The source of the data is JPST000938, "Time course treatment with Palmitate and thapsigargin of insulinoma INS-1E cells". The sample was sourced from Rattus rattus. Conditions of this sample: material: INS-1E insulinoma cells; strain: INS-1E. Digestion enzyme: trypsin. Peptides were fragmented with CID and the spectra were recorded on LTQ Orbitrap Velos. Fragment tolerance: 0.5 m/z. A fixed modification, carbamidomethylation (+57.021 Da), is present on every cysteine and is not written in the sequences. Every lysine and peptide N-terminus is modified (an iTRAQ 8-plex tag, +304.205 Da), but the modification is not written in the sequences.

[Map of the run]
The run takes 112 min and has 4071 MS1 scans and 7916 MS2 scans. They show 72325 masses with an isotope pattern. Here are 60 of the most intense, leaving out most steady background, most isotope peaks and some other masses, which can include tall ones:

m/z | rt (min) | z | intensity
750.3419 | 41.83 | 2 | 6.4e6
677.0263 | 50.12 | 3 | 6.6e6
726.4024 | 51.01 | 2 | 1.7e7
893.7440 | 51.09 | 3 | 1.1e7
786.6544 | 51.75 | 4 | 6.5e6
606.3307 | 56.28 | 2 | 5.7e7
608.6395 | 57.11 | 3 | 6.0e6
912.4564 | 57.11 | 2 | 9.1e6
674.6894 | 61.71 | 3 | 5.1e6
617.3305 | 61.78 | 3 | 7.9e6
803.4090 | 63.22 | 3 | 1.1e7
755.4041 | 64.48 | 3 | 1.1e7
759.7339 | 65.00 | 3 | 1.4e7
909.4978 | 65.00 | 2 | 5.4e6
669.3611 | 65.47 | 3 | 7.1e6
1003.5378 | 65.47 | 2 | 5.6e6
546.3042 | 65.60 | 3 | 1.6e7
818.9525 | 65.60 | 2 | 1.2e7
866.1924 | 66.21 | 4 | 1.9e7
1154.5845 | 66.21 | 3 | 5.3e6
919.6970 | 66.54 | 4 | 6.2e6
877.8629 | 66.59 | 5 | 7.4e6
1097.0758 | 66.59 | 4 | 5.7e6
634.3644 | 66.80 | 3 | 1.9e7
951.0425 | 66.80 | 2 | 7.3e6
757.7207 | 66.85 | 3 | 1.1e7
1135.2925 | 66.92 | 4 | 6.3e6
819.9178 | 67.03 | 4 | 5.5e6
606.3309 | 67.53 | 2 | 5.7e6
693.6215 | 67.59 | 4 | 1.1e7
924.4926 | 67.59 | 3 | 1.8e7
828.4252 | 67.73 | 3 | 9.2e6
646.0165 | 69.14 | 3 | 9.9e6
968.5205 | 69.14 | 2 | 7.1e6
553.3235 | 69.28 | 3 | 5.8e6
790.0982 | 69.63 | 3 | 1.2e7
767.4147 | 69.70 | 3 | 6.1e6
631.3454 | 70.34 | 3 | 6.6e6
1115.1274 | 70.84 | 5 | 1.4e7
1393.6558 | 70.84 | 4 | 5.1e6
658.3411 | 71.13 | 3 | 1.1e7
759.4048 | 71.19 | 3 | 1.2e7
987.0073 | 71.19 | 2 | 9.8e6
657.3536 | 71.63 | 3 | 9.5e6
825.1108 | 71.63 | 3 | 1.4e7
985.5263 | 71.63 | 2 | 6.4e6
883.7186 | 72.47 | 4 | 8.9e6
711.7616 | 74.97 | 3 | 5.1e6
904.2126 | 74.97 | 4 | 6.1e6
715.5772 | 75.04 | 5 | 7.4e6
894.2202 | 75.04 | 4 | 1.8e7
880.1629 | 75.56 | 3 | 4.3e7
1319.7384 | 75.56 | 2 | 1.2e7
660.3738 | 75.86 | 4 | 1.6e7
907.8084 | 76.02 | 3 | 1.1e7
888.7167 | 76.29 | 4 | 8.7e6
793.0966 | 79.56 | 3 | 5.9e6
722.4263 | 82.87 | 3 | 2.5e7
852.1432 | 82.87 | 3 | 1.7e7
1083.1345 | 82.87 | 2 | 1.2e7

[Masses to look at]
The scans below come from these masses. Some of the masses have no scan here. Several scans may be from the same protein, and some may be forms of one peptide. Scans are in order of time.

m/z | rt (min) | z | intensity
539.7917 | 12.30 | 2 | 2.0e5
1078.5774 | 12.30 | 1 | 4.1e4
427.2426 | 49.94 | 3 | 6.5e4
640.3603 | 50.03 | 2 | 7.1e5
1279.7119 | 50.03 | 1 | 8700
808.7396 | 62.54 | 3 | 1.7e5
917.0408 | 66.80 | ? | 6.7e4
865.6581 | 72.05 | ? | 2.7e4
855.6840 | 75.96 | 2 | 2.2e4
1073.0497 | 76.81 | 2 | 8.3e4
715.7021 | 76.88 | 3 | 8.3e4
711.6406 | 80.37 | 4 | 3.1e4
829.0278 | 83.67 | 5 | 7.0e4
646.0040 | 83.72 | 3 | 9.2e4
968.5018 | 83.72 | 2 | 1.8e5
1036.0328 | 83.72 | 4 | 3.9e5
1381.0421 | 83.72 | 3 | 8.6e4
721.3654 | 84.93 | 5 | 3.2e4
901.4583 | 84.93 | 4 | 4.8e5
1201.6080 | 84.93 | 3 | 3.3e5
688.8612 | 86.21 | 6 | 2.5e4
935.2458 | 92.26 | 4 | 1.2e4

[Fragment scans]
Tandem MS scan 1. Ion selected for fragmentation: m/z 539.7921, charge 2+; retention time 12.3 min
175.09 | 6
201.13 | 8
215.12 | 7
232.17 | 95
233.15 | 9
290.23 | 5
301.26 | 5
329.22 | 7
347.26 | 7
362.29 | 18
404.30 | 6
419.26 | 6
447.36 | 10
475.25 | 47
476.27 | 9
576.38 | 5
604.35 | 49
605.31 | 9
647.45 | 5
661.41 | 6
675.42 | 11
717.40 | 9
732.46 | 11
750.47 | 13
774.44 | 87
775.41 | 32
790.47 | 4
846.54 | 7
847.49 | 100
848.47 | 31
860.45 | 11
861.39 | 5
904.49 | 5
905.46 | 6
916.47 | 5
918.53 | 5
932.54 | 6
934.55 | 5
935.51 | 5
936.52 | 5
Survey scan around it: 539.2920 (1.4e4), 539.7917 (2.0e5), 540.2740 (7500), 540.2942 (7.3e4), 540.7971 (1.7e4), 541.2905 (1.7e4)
Sequence: GLEAGN(deam)GR (0.99)
From: Prefoldin subunit 3 (Vbp1, A6KU95, Rattus norvegicus)
Annotated peaks: 175.09 is y1 | 232.17 is y2 | 347.26 is y3 | 404.30 is y4 | 475.25 is y5 | 717.40 is y7 | 362.29 is b1 | 675.42 is b4 | 732.46 is b5 | 847.49 is b6 | 904.49 is b7 | 215.12 is y2-NH3 | 329.22 is y3-H2O | 447.36 is a2 | 576.38 is a3 | 647.45 is a4 | 604.35 is y6 or b3 | 476.27 is y5 13C | 848.47 is b6 13C

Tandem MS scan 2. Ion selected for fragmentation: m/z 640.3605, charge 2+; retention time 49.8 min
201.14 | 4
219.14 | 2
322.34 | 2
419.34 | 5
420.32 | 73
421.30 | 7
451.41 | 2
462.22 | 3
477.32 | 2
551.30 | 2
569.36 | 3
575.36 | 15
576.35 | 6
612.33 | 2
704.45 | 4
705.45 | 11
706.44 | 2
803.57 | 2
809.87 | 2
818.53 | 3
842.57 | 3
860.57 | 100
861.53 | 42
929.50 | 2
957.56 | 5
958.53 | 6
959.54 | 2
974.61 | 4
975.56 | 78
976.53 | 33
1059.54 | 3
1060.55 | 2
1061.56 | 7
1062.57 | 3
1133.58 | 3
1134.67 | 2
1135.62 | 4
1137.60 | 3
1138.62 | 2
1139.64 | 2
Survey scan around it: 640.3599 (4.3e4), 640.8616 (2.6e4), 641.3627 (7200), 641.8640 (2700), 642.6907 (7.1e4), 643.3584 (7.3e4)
Sequence: N(deam)GVELSSLR (0.99)
From: GRIP1-associated protein 1 (Gripap1, Q9JHZ4, Rattus norvegicus)
Annotated peaks: 462.22 is y4 | 575.36 is y5 | 704.45 is y6 | 803.57 is y7 | 860.57 is y8 | 420.32 is b1 | 477.32 is b2 | 576.35 is b3 | 705.45 is b4 | 818.53 is b5 | 842.57 is y8-H2O | 974.61 is b7-H2O | 975.56 is b7-NH3 | 421.30 is b1 13C | 706.44 is b4 13C | 861.53 is y8 13C | 976.53 is b7-NH3 13C

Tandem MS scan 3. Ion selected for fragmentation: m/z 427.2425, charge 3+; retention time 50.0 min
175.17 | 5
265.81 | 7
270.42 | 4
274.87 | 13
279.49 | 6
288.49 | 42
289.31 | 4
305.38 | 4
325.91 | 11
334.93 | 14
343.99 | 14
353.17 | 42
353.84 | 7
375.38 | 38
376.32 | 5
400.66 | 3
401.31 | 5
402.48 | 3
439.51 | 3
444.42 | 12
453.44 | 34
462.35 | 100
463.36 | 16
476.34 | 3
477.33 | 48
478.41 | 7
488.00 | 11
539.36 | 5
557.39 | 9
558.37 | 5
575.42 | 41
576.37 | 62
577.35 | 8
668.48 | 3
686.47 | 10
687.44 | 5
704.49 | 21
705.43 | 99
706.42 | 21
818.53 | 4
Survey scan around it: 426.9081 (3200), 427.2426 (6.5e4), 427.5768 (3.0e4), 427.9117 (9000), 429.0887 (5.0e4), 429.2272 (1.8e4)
The same neutral mass as scan 2, at another charge and at about the same time. Shared peaks include scan 2's b2, b3, b4, b5, y4, y5 and y6.
Sequence: N(deam)GVELSSLR (0.95)
From: GRIP1-associated protein 1 (Gripap1, Q9JHZ4, Rattus norvegicus)
Annotated peaks: 175.17 is y1 | 375.38 is y3 | 462.35 is y4 | 575.42 is y5 | 288.49 is y5++ | 704.49 is y6 | 477.33 is b2 | 576.37 is b3 | 705.43 is b4 | 818.53 is b5 | 453.44 is b6++ | 557.39 is y5-H2O | 686.47 is y6-H2O | 488.00 is b7-H2O++ | 353.17 is b4++ or y6++ | 444.42 is b6-H2O++ or y4-H2O | 376.32 is y3 13C | 463.36 is y4 13C | 478.41 is b2 13C | 577.35 is b3 13C | 706.42 is b4 13C

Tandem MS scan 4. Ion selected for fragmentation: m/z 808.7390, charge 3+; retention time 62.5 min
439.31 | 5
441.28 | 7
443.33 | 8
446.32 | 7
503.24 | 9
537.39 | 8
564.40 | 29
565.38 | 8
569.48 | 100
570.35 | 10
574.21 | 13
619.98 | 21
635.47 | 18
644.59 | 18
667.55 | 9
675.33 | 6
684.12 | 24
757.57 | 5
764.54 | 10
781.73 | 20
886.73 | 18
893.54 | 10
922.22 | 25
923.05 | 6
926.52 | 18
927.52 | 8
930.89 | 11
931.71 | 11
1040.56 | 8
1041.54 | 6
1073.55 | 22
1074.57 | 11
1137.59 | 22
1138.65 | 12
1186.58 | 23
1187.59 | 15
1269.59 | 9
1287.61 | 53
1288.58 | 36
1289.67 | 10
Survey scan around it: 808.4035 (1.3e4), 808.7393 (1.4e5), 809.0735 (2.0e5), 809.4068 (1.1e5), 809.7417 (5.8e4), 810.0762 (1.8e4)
Sequence: AEEYEFLTPM(ox)EEAP(ox)K (0.85); else something else (0.15)
From: Rho GDP-dissociation inhibitor 1 (Arhgdia, Q5XI73, Rattus norvegicus)
Annotated peaks: 564.40 is y2 | 635.47 is y3 | 764.54 is y4 | 893.54 is y5 | 1040.56 is y6 | 1137.59 is y7 | 569.48 is y7++ | 619.98 is y8++ | 926.52 is b5 | 1073.55 is b6 | 1186.58 is b7 | 1287.61 is b8 | 644.59 is b8++ | 930.89 is b13++ | 667.55 is y9-H2O++ | 684.12 is b9-H2O++ | 757.57 is b10-H2O++ | 565.38 is y2 13C | 927.52 is b5 13C | 1041.54 is y6 13C | 1074.57 is b6 13C | 1138.65 is y7 13C | 1187.59 is b7 13C | 1288.58 is b8 13C

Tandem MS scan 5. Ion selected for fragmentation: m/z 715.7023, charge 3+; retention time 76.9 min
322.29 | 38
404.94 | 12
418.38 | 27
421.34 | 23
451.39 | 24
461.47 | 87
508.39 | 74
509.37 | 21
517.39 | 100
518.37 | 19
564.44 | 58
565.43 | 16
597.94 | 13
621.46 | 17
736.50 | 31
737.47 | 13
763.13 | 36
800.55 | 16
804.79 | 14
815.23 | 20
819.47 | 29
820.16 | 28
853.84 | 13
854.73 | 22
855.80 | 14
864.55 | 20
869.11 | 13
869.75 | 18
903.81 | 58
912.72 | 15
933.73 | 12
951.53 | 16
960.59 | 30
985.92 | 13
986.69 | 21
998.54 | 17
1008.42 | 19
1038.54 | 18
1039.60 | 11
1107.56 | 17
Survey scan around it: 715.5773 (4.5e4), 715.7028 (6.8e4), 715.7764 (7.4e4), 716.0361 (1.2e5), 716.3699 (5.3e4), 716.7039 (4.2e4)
Sequence: LVPDACFSSQDLSVFR (0.99)
From: Phosphoinositide-3-kinase adaptor protein 1 (Pik3ap1, F1M784, Rattus norvegicus)
Annotated peaks: 322.29 is y2 | 421.34 is y3 | 508.39 is y4 | 621.46 is y5 | 736.50 is y6 | 864.55 is y7 | 951.53 is y8 | 1038.54 is y9 | 815.23 is y14++ | 418.38 is b1 | 517.39 is b2 | 800.55 is b5 | 960.59 is b6 | 1107.56 is b7 | 597.94 is b8++ | 763.13 is b11++ | 819.47 is b12++ | 912.72 is b14++ | 903.81 is b14-H2O++ | 509.37 is y4 13C | 518.37 is b2 13C | 737.47 is y6 13C | 1039.60 is y9 13C

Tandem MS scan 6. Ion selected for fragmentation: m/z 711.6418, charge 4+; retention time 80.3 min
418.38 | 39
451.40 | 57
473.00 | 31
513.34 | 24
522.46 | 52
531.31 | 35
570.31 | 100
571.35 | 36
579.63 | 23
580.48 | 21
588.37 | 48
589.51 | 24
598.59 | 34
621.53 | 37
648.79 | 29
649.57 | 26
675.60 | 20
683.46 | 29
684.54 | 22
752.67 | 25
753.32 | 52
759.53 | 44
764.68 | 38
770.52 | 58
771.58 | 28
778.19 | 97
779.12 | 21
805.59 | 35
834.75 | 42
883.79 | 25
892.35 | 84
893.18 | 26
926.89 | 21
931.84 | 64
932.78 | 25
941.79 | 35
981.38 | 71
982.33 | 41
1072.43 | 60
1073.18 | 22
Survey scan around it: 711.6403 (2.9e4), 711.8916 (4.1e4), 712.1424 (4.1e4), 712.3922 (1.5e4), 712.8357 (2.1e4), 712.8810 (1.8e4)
Sequence: ILGADTSVDLEETGRVLSIGD(-h2o)GIAR (0.65); else ILGADTSVDLEETGRVLS(-h2o)IGDGIAR (0.20); else something else (0.15)
The doubt is over which residue is modified.
From: ATP synthase F(1) complex subunit alpha, mitochondrial (Atp5f1a, P15999, Rattus norvegicus)
Annotated peaks, assuming the first: 513.34 is y5 | 570.31 is y6 | 683.46 is y7 | 770.52 is y8 | 598.59 is y12++ | 648.79 is y13++ | 778.19 is y15++ | 834.75 is y16++ | 892.35 is y17++ | 941.79 is y18++ | 418.38 is b1 | 531.31 is b2 | 588.37 is b3 | 931.84 is b15++ | 981.38 is b16++ | 571.35 is y6 13C | 589.51 is b3 13C | 771.58 is y8 13C

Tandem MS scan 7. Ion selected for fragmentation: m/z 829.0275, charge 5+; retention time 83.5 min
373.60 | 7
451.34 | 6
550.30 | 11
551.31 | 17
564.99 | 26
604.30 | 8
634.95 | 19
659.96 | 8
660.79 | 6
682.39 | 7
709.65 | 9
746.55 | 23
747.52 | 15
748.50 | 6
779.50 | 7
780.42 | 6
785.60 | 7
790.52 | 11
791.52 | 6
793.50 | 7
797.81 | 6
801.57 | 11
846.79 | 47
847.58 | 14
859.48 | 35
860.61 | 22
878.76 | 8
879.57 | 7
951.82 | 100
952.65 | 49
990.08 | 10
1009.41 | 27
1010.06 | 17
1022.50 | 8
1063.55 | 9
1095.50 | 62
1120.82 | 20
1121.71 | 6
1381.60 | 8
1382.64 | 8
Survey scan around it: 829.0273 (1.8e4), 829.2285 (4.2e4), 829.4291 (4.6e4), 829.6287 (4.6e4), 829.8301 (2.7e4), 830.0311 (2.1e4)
Sequence: EAVAALPSDVTTQSVM(ox)GFDPLPPVDTIYSYVRPER (0.60); else something else (0.40)
From: Ribosome quality control complex subunit TCF25 (Tcf25, A0A8I6ASZ5, Rattus norvegicus), if the peptide is right
Annotated peaks: 797.81 is y13++ | 846.79 is y14++ | 951.82 is y16++ | 1009.41 is y17++ | 604.30 is b3 | 746.55 is b5 | 859.48 is b6 | 1120.82 is b19++ | 801.57 is y6-H2O | 1381.60 is y11-NH3 | 860.61 is b6 13C | 1382.64 is y11-NH3 13C

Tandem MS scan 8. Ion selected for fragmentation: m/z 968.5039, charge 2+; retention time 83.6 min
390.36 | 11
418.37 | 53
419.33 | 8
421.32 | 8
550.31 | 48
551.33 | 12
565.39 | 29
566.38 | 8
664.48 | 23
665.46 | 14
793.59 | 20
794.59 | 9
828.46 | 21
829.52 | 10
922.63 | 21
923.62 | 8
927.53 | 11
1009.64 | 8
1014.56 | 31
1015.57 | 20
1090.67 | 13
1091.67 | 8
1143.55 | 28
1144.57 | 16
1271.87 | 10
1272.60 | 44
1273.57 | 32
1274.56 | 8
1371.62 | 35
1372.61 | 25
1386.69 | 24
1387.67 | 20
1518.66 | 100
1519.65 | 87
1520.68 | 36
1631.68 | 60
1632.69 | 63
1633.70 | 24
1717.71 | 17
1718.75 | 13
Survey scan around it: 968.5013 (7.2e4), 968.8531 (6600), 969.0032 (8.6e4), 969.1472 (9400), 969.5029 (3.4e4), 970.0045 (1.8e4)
Sequence: IFVEESVYDEFVR (0.99)
From: Aldehyde dehydrogenase 1A1 (Aldh1a1, P51647, Rattus norvegicus)
Annotated peaks: 421.32 is y3 | 550.31 is y4 | 828.46 is y6 | 927.53 is y7 | 1014.56 is y8 | 1143.55 is y9 | 1272.60 is y10 | 1371.62 is y11 | 1518.66 is y12 | 418.37 is b1 | 565.39 is b2 | 664.48 is b3 | 793.59 is b4 | 922.63 is b5 | 1009.64 is b6 | 1271.87 is b8 | 1386.69 is b9 | 1090.67 is b7-H2O | 390.36 is a1 | 419.33 is b1 13C | 551.33 is y4 13C | 566.38 is b2 13C | 794.59 is b4 13C | 829.52 is y6 13C | 923.62 is b5 13C | 1015.57 is y8 13C | 1144.57 is y9 13C | 1273.57 is y10 13C | 1372.61 is y11 13C | 1387.67 is b9 13C | 1519.65 is y12 13C

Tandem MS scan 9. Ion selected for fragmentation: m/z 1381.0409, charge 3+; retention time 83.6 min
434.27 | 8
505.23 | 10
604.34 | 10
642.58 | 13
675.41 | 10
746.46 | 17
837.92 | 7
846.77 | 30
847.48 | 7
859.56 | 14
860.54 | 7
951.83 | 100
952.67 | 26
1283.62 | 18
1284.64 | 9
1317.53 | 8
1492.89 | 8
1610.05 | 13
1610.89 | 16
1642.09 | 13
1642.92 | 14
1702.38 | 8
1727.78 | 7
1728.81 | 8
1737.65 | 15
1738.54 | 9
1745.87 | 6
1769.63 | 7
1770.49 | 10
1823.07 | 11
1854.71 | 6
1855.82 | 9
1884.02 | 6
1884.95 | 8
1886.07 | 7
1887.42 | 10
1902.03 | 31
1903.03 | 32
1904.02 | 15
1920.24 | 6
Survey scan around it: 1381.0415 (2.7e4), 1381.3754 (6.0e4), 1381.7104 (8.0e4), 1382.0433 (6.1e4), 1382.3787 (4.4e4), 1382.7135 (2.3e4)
Sequence: EAVAALPSDVTTQSVM(ox)GFDPLPPVDTIYSYVRPER (0.90)
From: Ribosome quality control complex subunit TCF25 (Tcf25, A0A8I6ASZ5, Rattus norvegicus)
Annotated peaks: 1283.62 is y10 | 642.58 is y10++ | 1902.03 is y16 | 951.83 is y16++ | 1642.09 is y29++ | 1769.63 is y32++ | 1854.71 is y34++ | 434.27 is b1 | 505.23 is b2 | 604.34 is b3 | 675.41 is b4 | 746.46 is b5 | 859.56 is b6 | 1884.02 is y16-H2O | 1884.95 is y16-NH3 | 1745.87 is a15 | 860.54 is b6 13C | 1284.64 is y10 13C | 1886.07 is y16-NH3 13C | 1903.03 is y16 13C

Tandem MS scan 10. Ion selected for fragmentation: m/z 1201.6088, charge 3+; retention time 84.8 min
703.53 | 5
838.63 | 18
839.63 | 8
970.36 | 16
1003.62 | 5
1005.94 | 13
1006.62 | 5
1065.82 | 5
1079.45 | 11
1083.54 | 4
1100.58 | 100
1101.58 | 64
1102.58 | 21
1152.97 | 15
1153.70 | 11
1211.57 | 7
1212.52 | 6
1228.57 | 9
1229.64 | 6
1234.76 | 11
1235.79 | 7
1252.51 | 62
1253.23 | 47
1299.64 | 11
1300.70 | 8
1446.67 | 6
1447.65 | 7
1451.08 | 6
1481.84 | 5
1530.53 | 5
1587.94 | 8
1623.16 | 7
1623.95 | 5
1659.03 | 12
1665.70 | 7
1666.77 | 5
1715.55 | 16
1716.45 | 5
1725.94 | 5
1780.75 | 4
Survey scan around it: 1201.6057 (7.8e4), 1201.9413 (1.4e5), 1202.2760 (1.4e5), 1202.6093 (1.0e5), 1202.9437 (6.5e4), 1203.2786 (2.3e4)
Sequence: LHLGIPEAVFVEDVDAFM(ox)AQPGNESADAALR (0.90)
From: Prefoldin subunit 3 (Vbp1, A6KU95, Rattus norvegicus)
Annotated peaks: 703.53 is y7 | 1003.62 is y10 | 1100.58 is y11 | 1228.57 is y12 | 1299.64 is y13 | 1446.67 is y14 | 838.63 is b5 | 970.36 is b15++ | 1005.94 is b16++ | 1079.45 is b17++ | 1152.97 is b18++ | 1252.51 is b20++ | 1083.54 is y11-NH3 | 1211.57 is y12-NH3 | 1234.76 is b9 or y23++ | 839.63 is b5 13C | 1101.58 is y11 13C | 1212.52 is y12-NH3 13C | 1229.64 is y12 13C

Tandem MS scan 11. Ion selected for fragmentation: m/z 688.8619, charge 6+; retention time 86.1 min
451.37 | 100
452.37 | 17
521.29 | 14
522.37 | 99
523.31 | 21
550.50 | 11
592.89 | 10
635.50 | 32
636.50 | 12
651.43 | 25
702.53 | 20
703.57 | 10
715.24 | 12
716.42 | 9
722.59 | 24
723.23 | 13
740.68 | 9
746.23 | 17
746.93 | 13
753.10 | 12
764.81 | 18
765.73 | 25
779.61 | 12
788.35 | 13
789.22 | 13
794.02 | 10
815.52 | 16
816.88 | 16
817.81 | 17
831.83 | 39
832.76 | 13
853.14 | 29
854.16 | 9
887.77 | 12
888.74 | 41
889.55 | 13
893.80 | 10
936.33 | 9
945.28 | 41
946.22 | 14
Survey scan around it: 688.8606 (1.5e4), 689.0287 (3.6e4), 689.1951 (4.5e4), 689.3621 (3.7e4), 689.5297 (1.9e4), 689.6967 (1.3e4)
Sequence: VSDDTIM(ox)HLATAEALM(ox)EAGSSPDLPQLYSLLAK (0.90)
From: ADP-ribosylhydrolase ARH1 (Adprh, Q02589, Rattus norvegicus)
Annotated peaks: 451.37 is y1 | 522.37 is y2 | 635.50 is y3 | 831.83 is y12++ | 702.53 is b10++ | 753.10 is b11++ | 853.14 is b13++ | 888.74 is b14++ | 945.28 is b15++ | 452.37 is y1 13C | 523.31 is y2 13C | 636.50 is y3 13C

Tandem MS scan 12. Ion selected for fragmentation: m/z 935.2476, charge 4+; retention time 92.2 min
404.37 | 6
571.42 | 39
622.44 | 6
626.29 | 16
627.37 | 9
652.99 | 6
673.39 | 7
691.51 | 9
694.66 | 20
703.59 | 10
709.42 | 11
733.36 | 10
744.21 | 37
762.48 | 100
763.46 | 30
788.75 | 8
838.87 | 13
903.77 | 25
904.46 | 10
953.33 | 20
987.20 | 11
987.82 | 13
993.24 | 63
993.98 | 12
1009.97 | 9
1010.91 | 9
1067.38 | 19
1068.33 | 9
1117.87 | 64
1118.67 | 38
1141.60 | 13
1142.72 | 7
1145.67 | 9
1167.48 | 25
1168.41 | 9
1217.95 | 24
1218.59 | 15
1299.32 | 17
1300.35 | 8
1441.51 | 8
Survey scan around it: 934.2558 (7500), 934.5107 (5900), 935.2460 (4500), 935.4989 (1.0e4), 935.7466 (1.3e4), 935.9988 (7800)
Sequence: VGETAPPNAYTVTDLVEYSIVIEQLSNGK and a sodium ion in place of a proton (+21.982 Da), position not fixed by the fragments (0.40); else something else (0.60)
From: Dolichyl-diphosphooligosaccharide--protein glycosyltransferase 48 kDa subunit (Ddost, Q641Y0, Rattus norvegicus), if the peptide is right
Annotated peaks: 622.44 is y3 | 709.42 is y4 | 903.77 is y13++ | 953.33 is y14++ | 1009.97 is y15++ | 1067.38 is y16++ | 1117.87 is y17++ | 1217.95 is y19++ | 1299.32 is y20++ | 404.37 is b1 | 691.51 is b4 | 762.48 is b5 | 1141.60 is b9 | 571.42 is b9++ | 652.99 is b10++ | 673.39 is b4-H2O | 1167.48 is y18++ or b19++ | 763.46 is b5 13C | 1142.72 is b9 13C

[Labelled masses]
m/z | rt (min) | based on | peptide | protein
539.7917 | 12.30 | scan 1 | GLEAGN(deam)GR | Vbp1
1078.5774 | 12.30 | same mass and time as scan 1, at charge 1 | GLEAGN(deam)GR | Vbp1
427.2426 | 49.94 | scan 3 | N(deam)GVELSSLR | Gripap1
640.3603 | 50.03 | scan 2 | N(deam)GVELSSLR | Gripap1
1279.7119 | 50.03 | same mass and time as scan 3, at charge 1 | N(deam)GVELSSLR | Gripap1
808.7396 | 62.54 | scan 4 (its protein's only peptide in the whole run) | AEEYEFLTPM(ox)EEAP(ox)K | Arhgdia (rests on one peptide)
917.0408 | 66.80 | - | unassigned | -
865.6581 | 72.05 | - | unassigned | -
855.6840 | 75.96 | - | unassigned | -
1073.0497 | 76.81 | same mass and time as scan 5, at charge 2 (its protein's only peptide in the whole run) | LVPDACFSSQDLSVFR | Pik3ap1 (rests on one peptide)
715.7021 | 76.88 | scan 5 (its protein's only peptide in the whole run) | LVPDACFSSQDLSVFR | Pik3ap1 (rests on one peptide)
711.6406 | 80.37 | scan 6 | ILGADTSVDLEETGRVLSIGD(-h2o)GIAR (site uncertain) | Atp5f1a
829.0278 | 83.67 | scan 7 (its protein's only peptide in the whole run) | EAVAALPSDVTTQSVM(ox)GFDPLPPVDTIYSYVRPER (uncertain) | Tcf25, if the peptide is right (rests on one peptide)
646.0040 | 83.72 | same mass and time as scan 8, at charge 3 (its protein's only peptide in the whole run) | IFVEESVYDEFVR | Aldh1a1 (rests on one peptide)
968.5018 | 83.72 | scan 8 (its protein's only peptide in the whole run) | IFVEESVYDEFVR | Aldh1a1 (rests on one peptide)
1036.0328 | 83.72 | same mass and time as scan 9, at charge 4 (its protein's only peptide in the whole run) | EAVAALPSDVTTQSVM(ox)GFDPLPPVDTIYSYVRPER | Tcf25 (rests on one peptide)
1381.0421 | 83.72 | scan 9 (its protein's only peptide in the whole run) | EAVAALPSDVTTQSVM(ox)GFDPLPPVDTIYSYVRPER | Tcf25 (rests on one peptide)
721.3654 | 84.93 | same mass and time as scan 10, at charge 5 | LHLGIPEAVFVEDVDAFM(ox)AQPGNESADAALR | Vbp1
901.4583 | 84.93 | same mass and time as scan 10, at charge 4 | LHLGIPEAVFVEDVDAFM(ox)AQPGNESADAALR | Vbp1
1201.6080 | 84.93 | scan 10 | LHLGIPEAVFVEDVDAFM(ox)AQPGNESADAALR | Vbp1
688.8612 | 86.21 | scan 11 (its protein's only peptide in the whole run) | VSDDTIM(ox)HLATAEALM(ox)EAGSSPDLPQLYSLLAK | Adprh (rests on one peptide)
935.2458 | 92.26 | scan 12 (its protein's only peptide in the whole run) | VGETAPPNAYTVTDLVEYSIVIEQLSNGK with a sodium ion in place of a proton (+21.982 Da) (unlocalised) (only a guess) | Ddost, if the peptide is right (rests on one peptide)

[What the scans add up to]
- Scans 1 and 10: 2 peptides of Prefoldin subunit 3 (Vbp1, A6KU95, Rattus norvegicus). These scans cover residues 9-16 and 18-48 of its 172 residues.